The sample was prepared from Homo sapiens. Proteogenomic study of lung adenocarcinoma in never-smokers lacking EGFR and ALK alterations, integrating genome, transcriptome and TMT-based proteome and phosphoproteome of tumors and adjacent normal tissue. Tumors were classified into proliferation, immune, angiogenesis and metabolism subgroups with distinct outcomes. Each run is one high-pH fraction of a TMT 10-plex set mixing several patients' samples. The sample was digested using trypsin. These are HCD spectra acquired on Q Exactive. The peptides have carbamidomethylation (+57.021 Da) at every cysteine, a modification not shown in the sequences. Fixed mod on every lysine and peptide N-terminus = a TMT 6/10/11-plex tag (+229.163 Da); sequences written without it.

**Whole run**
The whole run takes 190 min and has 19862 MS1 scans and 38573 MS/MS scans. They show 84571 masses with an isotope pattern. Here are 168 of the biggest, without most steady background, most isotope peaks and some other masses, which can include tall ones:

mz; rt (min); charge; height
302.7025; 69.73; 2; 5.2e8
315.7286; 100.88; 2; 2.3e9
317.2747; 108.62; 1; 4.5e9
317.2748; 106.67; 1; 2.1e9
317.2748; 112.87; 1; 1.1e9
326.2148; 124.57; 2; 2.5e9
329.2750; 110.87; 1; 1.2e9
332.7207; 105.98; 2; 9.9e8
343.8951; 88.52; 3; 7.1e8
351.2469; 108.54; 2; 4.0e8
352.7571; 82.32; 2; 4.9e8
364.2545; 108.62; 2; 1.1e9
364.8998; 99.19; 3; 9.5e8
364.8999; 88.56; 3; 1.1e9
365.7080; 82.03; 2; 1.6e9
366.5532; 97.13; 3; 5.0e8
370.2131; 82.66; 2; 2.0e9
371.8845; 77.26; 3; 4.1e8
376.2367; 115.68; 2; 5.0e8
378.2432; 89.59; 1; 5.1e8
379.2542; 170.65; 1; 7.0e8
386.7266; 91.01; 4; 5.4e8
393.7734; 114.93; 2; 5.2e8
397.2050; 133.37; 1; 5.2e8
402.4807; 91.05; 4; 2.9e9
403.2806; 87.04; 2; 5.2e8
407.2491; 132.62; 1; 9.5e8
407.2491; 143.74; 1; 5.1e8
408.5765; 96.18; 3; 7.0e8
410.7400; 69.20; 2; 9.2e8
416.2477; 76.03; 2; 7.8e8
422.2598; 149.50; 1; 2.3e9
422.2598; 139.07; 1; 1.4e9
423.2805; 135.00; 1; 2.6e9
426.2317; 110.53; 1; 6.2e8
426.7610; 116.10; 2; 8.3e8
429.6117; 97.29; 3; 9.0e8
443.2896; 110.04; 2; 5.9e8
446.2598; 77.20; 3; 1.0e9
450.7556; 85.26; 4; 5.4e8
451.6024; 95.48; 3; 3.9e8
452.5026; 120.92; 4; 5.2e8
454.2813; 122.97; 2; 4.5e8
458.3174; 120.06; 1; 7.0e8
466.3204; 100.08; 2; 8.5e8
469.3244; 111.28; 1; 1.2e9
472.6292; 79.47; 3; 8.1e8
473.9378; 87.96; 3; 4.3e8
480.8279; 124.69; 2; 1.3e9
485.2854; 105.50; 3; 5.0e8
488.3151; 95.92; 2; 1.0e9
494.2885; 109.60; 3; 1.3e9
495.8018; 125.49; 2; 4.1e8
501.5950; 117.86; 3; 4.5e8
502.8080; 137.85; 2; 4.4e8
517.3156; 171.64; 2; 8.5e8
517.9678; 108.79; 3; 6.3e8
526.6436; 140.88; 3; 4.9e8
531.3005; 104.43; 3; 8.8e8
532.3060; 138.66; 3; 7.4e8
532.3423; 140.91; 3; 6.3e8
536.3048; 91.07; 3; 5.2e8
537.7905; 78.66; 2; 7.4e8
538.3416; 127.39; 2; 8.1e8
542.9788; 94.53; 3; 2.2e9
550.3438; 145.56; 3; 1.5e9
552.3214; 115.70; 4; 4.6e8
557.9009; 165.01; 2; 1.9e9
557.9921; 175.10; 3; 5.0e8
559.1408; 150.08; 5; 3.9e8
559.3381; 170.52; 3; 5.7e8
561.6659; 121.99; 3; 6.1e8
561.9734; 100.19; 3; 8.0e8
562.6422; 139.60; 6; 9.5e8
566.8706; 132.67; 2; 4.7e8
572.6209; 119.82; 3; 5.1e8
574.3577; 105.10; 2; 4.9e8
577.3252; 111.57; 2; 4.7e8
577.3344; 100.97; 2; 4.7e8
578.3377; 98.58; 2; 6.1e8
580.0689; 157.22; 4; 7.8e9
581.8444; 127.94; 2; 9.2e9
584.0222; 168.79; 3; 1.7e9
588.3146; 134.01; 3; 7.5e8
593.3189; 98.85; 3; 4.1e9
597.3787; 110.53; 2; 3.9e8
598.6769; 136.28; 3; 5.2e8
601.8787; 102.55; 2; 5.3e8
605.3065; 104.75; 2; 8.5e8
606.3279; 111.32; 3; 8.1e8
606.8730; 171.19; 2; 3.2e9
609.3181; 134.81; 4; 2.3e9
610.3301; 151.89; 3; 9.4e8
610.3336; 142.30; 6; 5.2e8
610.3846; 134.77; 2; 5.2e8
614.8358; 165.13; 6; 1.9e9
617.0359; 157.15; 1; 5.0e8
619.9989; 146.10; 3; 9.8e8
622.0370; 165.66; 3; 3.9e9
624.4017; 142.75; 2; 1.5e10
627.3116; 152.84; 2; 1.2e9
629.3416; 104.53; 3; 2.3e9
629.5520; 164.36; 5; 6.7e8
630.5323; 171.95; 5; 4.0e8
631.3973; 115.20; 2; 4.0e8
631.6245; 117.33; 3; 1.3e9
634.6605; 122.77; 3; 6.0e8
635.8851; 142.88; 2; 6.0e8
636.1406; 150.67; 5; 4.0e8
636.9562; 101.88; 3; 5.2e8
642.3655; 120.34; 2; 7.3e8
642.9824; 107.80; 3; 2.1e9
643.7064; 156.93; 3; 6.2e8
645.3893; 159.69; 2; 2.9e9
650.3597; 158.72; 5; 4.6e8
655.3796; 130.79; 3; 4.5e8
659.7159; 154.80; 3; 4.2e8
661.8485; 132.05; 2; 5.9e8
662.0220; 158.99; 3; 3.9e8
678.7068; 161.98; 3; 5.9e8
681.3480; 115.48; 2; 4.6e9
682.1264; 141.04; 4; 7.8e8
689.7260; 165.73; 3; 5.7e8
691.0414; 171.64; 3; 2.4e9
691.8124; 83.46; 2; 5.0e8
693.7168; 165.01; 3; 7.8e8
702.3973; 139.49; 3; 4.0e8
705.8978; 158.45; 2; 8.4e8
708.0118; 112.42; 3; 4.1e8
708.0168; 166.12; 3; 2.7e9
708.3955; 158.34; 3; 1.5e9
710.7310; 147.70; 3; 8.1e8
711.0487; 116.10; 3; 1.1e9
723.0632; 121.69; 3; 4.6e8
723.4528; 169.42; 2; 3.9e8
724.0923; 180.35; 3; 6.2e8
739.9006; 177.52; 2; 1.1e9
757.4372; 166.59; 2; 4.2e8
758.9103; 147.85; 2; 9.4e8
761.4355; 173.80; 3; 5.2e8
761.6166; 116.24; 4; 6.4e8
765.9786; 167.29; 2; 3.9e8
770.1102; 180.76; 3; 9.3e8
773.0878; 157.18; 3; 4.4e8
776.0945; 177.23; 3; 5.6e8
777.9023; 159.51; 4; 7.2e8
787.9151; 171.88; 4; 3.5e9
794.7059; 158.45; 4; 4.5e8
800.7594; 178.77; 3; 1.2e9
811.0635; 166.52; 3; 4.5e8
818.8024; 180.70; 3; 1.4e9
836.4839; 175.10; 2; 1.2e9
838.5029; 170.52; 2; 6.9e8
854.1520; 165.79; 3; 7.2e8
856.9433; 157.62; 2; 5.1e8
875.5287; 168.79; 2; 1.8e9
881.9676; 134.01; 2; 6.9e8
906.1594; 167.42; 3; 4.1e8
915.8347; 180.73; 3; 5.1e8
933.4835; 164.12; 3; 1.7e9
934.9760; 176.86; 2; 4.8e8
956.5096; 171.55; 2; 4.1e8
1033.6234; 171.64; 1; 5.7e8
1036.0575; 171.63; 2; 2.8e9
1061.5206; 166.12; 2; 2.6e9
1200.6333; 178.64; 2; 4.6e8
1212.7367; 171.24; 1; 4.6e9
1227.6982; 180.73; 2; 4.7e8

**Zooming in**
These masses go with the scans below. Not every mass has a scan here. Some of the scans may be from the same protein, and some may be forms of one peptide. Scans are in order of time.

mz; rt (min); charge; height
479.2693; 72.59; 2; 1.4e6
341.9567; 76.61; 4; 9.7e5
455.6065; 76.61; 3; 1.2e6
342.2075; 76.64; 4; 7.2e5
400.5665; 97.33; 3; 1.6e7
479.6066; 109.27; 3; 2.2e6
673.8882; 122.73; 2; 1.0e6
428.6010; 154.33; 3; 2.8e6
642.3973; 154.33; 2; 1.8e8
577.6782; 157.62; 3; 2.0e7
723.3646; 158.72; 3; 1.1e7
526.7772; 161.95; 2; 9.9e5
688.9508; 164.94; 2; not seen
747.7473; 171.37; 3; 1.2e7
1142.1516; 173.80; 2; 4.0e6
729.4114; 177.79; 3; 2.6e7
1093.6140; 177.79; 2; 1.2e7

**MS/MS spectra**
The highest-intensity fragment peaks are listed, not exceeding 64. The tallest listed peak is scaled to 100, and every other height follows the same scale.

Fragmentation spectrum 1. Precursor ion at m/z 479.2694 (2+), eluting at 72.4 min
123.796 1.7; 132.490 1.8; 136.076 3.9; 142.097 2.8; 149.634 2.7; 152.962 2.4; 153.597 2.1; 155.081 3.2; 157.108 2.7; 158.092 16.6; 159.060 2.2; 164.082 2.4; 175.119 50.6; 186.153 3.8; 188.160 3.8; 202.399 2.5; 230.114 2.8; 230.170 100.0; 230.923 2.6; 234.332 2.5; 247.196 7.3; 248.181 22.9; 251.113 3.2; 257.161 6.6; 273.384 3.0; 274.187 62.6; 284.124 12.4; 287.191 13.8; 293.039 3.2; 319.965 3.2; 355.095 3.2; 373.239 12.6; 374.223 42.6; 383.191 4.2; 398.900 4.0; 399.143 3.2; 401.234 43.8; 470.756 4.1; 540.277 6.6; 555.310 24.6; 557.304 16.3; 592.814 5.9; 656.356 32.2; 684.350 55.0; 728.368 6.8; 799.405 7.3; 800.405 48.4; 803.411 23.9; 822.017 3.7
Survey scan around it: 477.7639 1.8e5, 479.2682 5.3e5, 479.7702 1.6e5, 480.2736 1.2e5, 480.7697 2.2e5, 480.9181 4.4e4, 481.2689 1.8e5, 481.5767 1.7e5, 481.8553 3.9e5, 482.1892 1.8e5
Labelled peaks: y1 175.119, y2 274.187, y5 557.304, b1 287.191, b2 401.234, b4 555.310, b5 684.350, y1-H2O 157.108, y1-NH3 158.092, y2-NH3 257.161, y5-NH3 540.277, a2 373.239, a5 656.356, parent-NH3++ 470.756, int PG 155.081, int PGE 284.124, int PGEV 383.191, whole tag 230.170
Likeliest peptide: GNPGEVR
Certainty: 0.95
Source protein: DNA-binding protein SMUBP-2 (IGHMBP2, P38935)

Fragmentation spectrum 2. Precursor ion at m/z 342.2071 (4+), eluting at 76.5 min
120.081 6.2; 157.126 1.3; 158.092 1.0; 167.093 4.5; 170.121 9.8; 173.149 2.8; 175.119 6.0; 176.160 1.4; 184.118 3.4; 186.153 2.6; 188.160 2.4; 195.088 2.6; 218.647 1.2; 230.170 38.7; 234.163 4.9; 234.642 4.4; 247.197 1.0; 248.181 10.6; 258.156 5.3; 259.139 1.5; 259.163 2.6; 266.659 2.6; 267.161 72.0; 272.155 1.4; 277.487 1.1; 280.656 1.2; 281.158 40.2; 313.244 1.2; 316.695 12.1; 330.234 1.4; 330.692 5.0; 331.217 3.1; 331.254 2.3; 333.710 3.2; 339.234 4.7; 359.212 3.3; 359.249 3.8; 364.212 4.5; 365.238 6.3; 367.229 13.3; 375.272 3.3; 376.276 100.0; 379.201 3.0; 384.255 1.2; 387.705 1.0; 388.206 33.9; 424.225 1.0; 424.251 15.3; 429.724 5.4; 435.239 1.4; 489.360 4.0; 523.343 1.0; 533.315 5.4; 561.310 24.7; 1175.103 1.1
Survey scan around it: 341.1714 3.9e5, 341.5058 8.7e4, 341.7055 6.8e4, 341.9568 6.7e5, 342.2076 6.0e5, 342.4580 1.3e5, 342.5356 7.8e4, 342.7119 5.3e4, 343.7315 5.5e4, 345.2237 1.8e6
Labelled peaks: y1 376.276, y2 489.360, b1 367.229, b1++ 184.118, b2 424.251, b3 561.310, b3++ 281.158, b4++ 330.692, b5++ 388.206, b5+++ 259.139, y1-NH3 359.249, b3-H2O++ 272.155, b5-H2O++ 379.201, b6-H2O++ 429.724, a1 339.234, a3 533.315, int GH-CO 167.093, int GH 195.088, whole tag 230.170
Likeliest peptide: HGHVDTLK selected as M+1
Certainty: 0.99
Source protein: Death-associated protein kinase 1 (DAPK1, P53355)

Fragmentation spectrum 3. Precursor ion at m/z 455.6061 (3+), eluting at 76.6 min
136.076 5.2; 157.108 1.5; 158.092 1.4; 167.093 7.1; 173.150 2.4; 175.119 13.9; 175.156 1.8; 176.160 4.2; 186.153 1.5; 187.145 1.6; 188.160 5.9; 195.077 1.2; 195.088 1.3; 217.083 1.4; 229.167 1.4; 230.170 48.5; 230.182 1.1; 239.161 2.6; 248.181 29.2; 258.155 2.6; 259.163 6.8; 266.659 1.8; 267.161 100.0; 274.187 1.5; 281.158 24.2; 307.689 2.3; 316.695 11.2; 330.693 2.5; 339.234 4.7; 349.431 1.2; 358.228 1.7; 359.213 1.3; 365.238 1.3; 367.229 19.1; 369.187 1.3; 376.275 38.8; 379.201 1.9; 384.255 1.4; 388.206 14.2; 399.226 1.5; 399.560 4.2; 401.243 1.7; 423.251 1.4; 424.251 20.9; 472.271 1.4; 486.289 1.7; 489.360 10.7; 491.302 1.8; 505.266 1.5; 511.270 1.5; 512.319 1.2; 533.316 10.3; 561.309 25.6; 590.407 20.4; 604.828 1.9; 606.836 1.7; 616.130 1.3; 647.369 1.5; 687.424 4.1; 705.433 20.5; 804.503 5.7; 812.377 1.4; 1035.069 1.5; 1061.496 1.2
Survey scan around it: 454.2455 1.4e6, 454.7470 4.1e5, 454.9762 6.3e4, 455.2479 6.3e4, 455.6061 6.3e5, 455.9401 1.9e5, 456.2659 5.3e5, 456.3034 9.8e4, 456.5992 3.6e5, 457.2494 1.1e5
Labelled peaks: y1 376.275, y2 489.360, y3 590.407, y4 705.433, y5 804.503, b1 367.229, b2 424.251, b3 561.309, b3++ 281.158, b4++ 330.693, b5++ 388.206, y4-H2O 687.424, b5-H2O++ 379.201, a1 339.234, a3 533.316, int GH-CO 167.093, int GH 195.088, int DT 217.083, whole tag 230.170
Likeliest peptide: HGHVDTLK
Certainty: 0.99
Source protein: Death-associated protein kinase 1 (DAPK1, P53355)

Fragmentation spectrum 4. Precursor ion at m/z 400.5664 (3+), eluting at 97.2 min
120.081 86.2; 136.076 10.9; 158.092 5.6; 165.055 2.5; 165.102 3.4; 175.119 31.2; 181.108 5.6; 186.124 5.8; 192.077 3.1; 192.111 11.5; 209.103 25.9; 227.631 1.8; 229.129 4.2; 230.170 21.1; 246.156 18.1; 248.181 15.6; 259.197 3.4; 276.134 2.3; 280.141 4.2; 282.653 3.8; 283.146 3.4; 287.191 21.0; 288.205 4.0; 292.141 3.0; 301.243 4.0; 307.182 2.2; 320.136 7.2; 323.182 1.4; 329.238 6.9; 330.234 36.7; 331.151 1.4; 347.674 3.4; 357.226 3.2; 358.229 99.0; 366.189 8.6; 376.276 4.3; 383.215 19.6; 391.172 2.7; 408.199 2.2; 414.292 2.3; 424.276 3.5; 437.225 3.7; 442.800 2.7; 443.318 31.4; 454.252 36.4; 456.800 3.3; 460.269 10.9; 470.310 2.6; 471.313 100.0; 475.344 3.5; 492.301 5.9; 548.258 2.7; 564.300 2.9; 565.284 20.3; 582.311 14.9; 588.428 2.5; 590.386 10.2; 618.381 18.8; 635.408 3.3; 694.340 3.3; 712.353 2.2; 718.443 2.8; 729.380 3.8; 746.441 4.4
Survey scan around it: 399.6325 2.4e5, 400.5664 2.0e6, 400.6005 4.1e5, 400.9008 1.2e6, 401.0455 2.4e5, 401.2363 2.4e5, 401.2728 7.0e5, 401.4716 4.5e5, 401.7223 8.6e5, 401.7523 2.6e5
Labelled peaks: y1 175.119, y2 246.156, y3 383.215, y3++ 192.111, y4 454.252, y4++ 227.631, y5 582.311, y6 729.380, b1 287.191, b2 358.229, b3 471.313, b4 618.381, b5 746.441, y1-NH3 158.092, y2-NH3 229.129, y3-NH3 366.189, y4-NH3 437.225, y5-NH3 565.284, y5-NH3++ 283.146, y6-NH3 712.353, a1 259.197, a2 330.234, a3 443.318, a4 590.386, a5 718.443, int AH-CO 181.108, int AH 209.103, int FQ 276.134, int AHA 280.141, int QAHA 408.199, immonium F 120.081, whole tag 230.170
Likeliest peptide: GALFQAHAR
Certainty: 0.99
Source protein: Acyl-coenzyme A thioesterase 1 (ACOT1, Q86TX2) (or a close relative)

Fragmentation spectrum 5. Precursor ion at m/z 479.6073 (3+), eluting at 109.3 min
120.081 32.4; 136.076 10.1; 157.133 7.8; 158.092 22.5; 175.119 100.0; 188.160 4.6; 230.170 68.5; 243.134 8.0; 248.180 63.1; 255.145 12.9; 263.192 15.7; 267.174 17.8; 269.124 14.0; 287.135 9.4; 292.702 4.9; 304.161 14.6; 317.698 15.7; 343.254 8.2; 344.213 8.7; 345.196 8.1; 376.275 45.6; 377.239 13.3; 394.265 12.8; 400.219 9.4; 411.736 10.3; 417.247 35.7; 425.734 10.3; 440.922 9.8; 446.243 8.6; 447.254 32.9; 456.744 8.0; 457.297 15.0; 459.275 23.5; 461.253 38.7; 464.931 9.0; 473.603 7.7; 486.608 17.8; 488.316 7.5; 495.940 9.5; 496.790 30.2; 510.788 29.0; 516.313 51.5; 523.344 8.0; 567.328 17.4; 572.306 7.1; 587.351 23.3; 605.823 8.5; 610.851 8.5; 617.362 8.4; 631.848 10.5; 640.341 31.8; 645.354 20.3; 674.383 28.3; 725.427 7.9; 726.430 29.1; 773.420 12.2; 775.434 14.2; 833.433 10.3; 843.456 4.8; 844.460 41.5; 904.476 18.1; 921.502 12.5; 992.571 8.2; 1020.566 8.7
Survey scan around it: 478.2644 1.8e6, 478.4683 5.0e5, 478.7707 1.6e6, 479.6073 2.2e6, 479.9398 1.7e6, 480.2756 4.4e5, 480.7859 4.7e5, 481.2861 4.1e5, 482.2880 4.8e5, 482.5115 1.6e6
Labelled peaks: y1 175.119, y2 304.161, y3 417.247, y4 516.313, y5 587.351, y6 674.383, y7 775.434, y8 904.476, b1 377.239, b2++ 267.174, b5++ 425.734, b6 921.502, b6++ 461.253, b7 1020.566, b7++ 510.788, b8++ 567.328, b9++ 631.848, y1-NH3 158.092, y2-NH3 287.135, y3-NH3 400.219, b3-NH3 645.354, b5-NH3 833.433, a7 992.571, parent-H2O+++ 473.603, int LE 243.134, immonium F 120.081, whole tag 230.170
Likeliest peptide: FRETSAVLER
Certainty: 0.99
Source protein: Phosphatase and actin regulator 2 (PHACTR2, O75167)

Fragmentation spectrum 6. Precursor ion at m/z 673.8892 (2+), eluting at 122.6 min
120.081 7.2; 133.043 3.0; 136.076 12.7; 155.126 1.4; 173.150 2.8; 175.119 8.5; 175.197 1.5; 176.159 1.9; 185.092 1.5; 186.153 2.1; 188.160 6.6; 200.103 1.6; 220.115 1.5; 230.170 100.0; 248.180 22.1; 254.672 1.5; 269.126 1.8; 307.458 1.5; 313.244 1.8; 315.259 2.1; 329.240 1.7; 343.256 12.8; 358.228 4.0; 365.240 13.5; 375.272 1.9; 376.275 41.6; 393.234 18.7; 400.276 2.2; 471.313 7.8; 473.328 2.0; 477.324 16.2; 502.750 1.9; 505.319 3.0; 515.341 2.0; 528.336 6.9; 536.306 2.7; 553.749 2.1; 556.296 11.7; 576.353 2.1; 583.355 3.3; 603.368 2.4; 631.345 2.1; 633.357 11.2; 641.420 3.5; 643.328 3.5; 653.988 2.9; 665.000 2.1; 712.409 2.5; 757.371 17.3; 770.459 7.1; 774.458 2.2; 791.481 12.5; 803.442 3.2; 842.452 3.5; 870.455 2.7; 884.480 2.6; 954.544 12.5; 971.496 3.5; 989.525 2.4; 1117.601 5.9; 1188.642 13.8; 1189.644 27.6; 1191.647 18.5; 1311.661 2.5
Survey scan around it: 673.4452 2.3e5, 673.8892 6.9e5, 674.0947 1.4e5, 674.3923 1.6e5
Labelled peaks: y1 376.275, y2 477.324, y5 791.481, y6 954.544, b1 393.234, b2 556.296, b3 643.328, b4 757.371, b5 870.455, b6 971.496, y5-NH3 774.458, a1 365.240, immonium Y 136.076, whole tag 230.170
Likeliest peptide: YYSNLTK
Certainty: 0.98
Source protein: Eukaryotic elongation factor 2 kinase (EEF2K, O00418)

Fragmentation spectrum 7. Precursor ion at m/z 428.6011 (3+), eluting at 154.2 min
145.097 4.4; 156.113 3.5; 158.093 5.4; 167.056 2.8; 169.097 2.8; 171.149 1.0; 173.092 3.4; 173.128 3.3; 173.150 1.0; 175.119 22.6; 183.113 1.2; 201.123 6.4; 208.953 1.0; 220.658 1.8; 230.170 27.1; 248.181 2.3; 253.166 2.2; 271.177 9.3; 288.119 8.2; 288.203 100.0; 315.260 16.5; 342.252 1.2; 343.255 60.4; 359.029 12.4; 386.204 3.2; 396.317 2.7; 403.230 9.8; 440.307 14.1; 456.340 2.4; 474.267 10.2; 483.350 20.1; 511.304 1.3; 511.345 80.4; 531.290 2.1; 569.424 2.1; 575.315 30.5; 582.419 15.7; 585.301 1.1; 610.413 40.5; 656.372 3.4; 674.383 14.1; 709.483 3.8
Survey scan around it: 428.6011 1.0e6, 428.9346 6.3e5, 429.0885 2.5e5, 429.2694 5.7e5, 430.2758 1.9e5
Labelled peaks: y1 175.119, y2 288.203, y3 403.230, y4 474.267, y5 575.315, y6 674.383, b1 343.255, b2 440.307, b3 511.345, b4 610.413, b5 709.483, y1-NH3 158.093, y2-NH3 271.177, y3-NH3 386.204, y6-H2O 656.372, a1 315.260, a3 483.350, a4 582.419, int TA-CO 145.097, int PA 169.097, int TA 173.092, int VT-CO 173.128, int VT-H2O 183.113, int VT 201.123, int TAD 288.119, whole tag 230.170
Likeliest peptide: LPAVVTADLR
Certainty: 0.99
Source protein: Electron transfer flavoprotein subunit beta (ETFB, P38117)

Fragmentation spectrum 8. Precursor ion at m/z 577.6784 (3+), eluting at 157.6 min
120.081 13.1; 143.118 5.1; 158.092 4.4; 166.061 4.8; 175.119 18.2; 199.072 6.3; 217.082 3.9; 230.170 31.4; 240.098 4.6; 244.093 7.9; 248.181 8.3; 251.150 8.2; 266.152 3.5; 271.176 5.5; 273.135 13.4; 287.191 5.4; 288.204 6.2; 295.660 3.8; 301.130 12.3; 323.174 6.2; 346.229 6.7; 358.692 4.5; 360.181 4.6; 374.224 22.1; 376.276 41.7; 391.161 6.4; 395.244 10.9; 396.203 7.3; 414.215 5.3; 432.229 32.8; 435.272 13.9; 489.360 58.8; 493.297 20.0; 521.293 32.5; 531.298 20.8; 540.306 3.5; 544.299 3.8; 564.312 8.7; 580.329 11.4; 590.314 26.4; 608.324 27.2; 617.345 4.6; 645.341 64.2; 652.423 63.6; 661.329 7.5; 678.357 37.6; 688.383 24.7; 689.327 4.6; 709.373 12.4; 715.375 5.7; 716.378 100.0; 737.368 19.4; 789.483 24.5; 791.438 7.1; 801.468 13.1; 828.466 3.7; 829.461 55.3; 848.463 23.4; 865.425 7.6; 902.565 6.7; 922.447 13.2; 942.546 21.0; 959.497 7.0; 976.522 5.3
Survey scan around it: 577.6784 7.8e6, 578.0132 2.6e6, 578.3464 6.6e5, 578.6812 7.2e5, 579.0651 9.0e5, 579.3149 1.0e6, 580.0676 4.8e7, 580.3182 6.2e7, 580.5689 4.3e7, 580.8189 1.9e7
Labelled peaks: y1 376.276, y2 489.360, y3 652.423, y4 789.483, y4++ 395.244, y5 902.565, b2 432.229, b3 531.298, b4 645.341, b5 716.378, b6 829.461, b7 942.546, b8++ 540.306, b2-H2O 414.215, a4 617.345, a5 688.383, a6 801.468, int IH 251.150, int HY-CO 273.135, int HY 301.130, int AIIH 435.272, whole tag 230.170
Likeliest peptide: SDVNAIIHYLK
Certainty: 0.99
Source protein: Antiviral innate immune response effector IFIT1 (IFIT1, P09914)

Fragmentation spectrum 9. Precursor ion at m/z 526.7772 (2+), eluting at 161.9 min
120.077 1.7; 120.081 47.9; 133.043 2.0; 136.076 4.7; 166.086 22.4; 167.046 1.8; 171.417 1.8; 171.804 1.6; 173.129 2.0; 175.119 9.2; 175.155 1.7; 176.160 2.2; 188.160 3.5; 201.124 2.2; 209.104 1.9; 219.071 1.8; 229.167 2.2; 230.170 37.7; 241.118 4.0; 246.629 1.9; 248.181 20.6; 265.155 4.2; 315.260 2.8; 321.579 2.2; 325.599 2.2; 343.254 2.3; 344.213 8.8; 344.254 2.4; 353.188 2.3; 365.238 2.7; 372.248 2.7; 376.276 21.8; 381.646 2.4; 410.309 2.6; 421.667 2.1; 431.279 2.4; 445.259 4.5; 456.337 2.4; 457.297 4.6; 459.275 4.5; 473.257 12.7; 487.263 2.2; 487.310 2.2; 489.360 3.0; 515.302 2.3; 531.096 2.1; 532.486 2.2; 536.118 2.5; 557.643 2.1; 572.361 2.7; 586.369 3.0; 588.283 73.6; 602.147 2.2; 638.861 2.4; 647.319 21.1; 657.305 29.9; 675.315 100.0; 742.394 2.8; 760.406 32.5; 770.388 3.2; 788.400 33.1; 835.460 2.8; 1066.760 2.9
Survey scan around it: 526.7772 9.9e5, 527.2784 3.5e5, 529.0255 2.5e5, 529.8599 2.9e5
Labelled peaks: y1 166.086, y2 265.155, b1 344.213, b2 473.257, b3 588.283, b4 675.315, b5 788.400, b4-H2O 657.305, b5-H2O 770.388, a2 445.259, a4 647.319, a5 760.406, int SL-CO 173.129, int SL 201.124, immonium F 120.081, whole tag 230.170
Likeliest peptide: NEDSLVF
Certainty: 0.25

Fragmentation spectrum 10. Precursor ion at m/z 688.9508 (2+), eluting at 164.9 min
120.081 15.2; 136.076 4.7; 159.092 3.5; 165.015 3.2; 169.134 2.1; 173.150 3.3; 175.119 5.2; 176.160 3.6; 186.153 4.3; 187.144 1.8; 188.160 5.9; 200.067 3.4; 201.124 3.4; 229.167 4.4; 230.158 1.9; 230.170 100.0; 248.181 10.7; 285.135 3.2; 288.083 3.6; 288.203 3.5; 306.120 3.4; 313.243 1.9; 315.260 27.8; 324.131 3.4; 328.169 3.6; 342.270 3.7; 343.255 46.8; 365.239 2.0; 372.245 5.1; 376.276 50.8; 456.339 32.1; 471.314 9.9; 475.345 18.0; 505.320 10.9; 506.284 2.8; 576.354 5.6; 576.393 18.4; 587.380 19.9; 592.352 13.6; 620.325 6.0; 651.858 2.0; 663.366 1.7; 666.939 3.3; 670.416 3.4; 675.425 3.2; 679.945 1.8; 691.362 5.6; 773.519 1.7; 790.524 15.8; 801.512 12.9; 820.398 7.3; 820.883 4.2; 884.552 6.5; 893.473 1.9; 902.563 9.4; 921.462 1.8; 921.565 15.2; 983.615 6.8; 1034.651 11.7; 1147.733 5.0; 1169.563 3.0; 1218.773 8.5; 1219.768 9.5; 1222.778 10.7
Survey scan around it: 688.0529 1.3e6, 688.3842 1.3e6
Labelled peaks: y1 376.276, y2 475.345, y3 576.393, y5 790.524, y6 921.565, y7 1034.651, b1 343.255, b2 456.339, b3 587.380, b5 801.512, b6 902.563, b4-H2O 670.416, b6-H2O 884.552, b7-H2O 983.615, a1 315.260, a5 773.519, parent-H2O++ 679.945, int TV 201.124, whole tag 230.170
Likeliest peptide: ILMTLTVK
Certainty: 0.99
Source protein: 1-phosphatidylinositol 4,5-bisphosphate phosphodiesterase gamma-2 (PLCG2, P16885)

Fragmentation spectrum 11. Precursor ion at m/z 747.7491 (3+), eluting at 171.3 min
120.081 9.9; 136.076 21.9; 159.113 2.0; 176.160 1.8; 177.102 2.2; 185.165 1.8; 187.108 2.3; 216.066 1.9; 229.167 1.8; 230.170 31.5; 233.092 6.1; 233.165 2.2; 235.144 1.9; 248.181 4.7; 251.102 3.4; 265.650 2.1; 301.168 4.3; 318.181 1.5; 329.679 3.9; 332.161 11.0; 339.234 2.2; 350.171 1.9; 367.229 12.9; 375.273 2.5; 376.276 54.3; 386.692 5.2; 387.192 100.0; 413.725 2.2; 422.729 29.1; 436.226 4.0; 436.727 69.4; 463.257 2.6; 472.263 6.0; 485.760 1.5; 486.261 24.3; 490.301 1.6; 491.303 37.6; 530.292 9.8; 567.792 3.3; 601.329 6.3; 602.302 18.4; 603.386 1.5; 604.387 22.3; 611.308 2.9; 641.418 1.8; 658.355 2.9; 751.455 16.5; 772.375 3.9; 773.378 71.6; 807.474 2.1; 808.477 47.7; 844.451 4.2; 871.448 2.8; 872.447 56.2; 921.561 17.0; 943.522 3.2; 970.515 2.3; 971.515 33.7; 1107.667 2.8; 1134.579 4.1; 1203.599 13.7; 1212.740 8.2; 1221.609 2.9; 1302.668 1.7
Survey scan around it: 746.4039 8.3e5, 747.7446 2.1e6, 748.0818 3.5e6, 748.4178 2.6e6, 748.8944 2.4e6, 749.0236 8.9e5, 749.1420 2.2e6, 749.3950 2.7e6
Labelled peaks: y1 376.276, y2 491.303, y3 604.387, y4 751.455, y5 808.477, y6 921.561, y8 1107.667, b1 367.229, b2 530.292, b2++ 265.650, b3 601.329, b3++ 301.168, b4 658.355, b4++ 329.679, b5 773.378, b5++ 387.192, b6 872.447, b6++ 436.727, b7 971.515, b7++ 486.261, b8 1134.579, b8++ 567.792, b9 1221.609, b9++ 611.308, b9-H2O 1203.599, b9-H2O++ 602.302, b10-H2O 1302.668, a1 339.234, a6 844.451, a7 943.522, int SV-CO 159.113, int SV 187.108, int YS-H2O 233.092, int YS 251.102, int IGF 318.181, int VYS-H2O 332.161, int VYS 350.171, int YSVI 463.257, immonium F 120.081, immonium Y 136.076, whole tag 230.170
Likeliest peptide: HYAGDVVYSVIGFIDK
Certainty: 0.99
Source protein: Unconventional myosin-Id (MYO1D, O94832)

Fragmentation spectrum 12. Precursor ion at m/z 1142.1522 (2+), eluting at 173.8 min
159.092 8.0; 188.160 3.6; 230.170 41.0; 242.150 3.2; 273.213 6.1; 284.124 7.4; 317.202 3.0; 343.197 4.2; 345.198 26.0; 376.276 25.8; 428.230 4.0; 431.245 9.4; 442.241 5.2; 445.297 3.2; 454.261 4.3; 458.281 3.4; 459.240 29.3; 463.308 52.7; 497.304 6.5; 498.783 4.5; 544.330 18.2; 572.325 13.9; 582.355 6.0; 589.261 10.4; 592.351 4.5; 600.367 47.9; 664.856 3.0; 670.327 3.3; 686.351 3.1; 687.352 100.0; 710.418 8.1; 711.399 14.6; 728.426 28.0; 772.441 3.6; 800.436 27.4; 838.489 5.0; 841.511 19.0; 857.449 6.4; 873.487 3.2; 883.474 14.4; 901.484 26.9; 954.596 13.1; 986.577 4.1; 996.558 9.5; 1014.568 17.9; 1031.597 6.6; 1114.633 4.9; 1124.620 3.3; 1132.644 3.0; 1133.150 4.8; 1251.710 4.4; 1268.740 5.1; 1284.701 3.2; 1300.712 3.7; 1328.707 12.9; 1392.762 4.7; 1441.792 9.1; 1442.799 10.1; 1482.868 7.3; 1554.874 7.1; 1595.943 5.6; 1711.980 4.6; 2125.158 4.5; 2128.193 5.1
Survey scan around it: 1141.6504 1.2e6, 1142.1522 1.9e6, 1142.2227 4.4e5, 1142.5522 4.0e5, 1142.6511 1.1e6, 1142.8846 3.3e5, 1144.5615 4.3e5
Labelled peaks: y1 376.276, y2 463.308, y3 600.367, y4 728.426, y5 841.511, y6 954.596, y8 1268.740, y10 1482.868, y11 1595.943, b1 345.198, b2 459.240, b3 572.325, b4 687.352, b5 800.436, b6 901.484, b7 1014.568, b9 1328.707, b10 1441.792, b11 1554.874, y2-H2O 445.297, y3-H2O 582.355, y4-H2O 710.418, y4-NH3 711.399, y8-NH3 1251.710, b4-NH3 670.327, b6-H2O 883.474, b7-H2O 996.558, b8-H2O 1124.620, a1 317.202, a2 431.245, a3 544.330, a5 772.441, a6 873.487, a7 986.577, a9 1300.712, parent-H2O++ 1132.644, int LQ 242.150, int TLQ 343.197, int LQW 428.230, immonium W 159.092, whole tag 230.170, parent-H2O++ M+1 1133.150, b10 M+1 1442.799
Likeliest peptide: DNIDITLQWLIQHSK selected as M+1
Certainty: 0.99
Source protein: ADP-ribosylation factor-like protein 8A (ARL8A, Q96BM9) (or a close relative)

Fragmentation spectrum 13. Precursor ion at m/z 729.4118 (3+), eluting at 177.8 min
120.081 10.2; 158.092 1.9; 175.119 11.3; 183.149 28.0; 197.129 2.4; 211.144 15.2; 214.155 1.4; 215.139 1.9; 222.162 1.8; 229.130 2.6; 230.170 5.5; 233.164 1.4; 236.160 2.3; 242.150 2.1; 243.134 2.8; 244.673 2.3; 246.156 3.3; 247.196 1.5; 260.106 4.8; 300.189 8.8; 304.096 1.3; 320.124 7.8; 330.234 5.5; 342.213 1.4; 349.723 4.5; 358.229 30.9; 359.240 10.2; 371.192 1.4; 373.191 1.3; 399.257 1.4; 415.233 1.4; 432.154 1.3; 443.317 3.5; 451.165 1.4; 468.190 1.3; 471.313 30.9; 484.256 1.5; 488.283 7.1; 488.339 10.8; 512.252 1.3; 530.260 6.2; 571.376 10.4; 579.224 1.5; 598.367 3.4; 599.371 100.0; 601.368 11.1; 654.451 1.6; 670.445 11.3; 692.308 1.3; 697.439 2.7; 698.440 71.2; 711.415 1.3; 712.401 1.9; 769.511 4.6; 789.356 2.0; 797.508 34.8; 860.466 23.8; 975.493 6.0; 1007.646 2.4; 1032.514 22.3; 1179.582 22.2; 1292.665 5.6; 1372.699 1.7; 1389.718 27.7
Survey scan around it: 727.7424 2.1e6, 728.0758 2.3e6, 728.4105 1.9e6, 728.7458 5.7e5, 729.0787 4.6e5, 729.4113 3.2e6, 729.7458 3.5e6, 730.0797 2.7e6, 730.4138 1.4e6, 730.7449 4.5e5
Labelled peaks: y1 175.119, y2 246.156, y3 359.240, y4 488.283, y5 601.368, y7 860.466, y8 975.493, y9 1032.514, y10 1179.582, y11 1292.665, y12 1389.718, b1 358.229, b2 471.313, b3 599.371, b4 698.440, b5 797.508, b7 1007.646, y1-NH3 158.092, y2-NH3 229.130, y3-NH3 342.213, y6-H2O 711.415, y6-NH3 712.401, y12-NH3 1372.699, a1 330.234, a2 443.317, a3 571.376, a4 670.445, a5 769.511, int PL-CO 183.149, int VP 197.129, int PL 211.144, int LQ-CO 214.155, int IE-CO 215.139, int LQ 242.150, int IE 243.134, int MQ 260.106, int GDM 304.096, int FGD 320.124, int QIE 371.192, int MQI 373.191, int PLFG 415.233, int GDMQ 432.154, int FGDM 451.165, int PLFGD 530.260, immonium F 120.081, whole tag 230.170
Likeliest peptide: QLQVVPLFGDMQIELAR
Certainty: 0.99
Source protein: Cytoplasmic FMR1-interacting protein 1 (CYFIP1, Q7L576) (or a close relative)

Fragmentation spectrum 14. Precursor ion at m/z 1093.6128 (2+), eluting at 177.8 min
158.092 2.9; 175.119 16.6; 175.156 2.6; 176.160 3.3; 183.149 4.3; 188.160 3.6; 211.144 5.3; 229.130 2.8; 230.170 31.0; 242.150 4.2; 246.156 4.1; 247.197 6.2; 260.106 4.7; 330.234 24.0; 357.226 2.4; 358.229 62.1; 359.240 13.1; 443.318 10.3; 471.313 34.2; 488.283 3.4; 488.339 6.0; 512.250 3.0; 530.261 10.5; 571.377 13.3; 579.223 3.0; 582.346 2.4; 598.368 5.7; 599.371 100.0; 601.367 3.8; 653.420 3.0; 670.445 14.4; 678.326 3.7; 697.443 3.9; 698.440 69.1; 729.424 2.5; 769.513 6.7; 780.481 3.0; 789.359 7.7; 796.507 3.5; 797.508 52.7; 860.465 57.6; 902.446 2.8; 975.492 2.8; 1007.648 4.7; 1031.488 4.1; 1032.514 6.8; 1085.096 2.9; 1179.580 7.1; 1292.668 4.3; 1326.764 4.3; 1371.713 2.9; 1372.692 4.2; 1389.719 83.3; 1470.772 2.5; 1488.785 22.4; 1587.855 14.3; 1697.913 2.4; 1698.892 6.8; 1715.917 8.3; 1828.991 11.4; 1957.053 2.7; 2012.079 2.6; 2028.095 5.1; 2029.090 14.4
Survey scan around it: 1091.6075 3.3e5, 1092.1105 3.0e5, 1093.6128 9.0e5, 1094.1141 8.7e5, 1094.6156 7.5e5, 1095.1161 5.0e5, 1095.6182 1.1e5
The same neutral mass as scan 13, at another charge and at about the same time. Recurring here: scan 13's y4, y5, y7, y8, y9, y10, y11 and y12.
Labelled peaks: y1 175.119, y2 246.156, y3 359.240, y4 488.283, y5 601.367, y6 729.424, y7 860.465, y8 975.492, y9 1032.514, y10 1179.580, y11 1292.668, y12 1389.719, y13 1488.785, y14 1587.855, y15 1715.917, y16 1828.991, b1 358.229, b2 471.313, b3 599.371, b4 698.440, b5 797.508, b7 1007.648, b10 1326.764, y1-NH3 158.092, y2-NH3 229.130, y12-H2O 1371.713, y12-NH3 1372.692, y13-H2O 1470.772, y15-H2O 1697.913, y15-NH3 1698.892, b3-NH3 582.346, b5-NH3 780.481, a1 330.234, a2 443.318, a3 571.377, a4 670.445, a5 769.513, parent-NH3++ 1085.096, int PL-CO 183.149, int PL 211.144, int LQ 242.150, int MQ 260.106, int PLFGD 530.261, whole tag 230.170
Likeliest peptide: QLQVVPLFGDMQIELAR
Certainty: 0.99
Source protein: Cytoplasmic FMR1-interacting protein 1 (CYFIP1, Q7L576) (or a close relative)

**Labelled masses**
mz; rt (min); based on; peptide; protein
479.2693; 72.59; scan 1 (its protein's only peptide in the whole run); GNPGEVR; IGHMBP2 (rests on one peptide)
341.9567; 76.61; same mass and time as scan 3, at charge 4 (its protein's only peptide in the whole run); HGHVDTLK; DAPK1 (rests on one peptide)
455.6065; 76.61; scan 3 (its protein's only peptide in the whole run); HGHVDTLK; DAPK1 (rests on one peptide)
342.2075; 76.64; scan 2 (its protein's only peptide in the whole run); HGHVDTLK selected as M+1; DAPK1 (rests on one peptide)
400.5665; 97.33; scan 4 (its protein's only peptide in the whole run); GALFQAHAR; ACOT1 (or a close relative) (rests on one peptide)
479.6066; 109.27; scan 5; FRETSAVLER; PHACTR2
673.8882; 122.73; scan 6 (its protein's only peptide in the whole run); YYSNLTK; EEF2K (rests on one peptide)
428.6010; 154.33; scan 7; LPAVVTADLR; ETFB
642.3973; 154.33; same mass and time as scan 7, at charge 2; LPAVVTADLR; ETFB
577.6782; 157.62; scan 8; SDVNAIIHYLK; IFIT1
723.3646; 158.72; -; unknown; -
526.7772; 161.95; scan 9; NEDSLVF (only a guess); -
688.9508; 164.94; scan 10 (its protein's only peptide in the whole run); ILMTLTVK; PLCG2 (rests on one peptide)
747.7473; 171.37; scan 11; HYAGDVVYSVIGFIDK; MYO1D
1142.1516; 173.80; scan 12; DNIDITLQWLIQHSK selected as M+1; ARL8A (or a close relative)
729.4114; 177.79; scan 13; QLQVVPLFGDMQIELAR; CYFIP1 (or a close relative)
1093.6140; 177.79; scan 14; QLQVVPLFGDMQIELAR; CYFIP1 (or a close relative)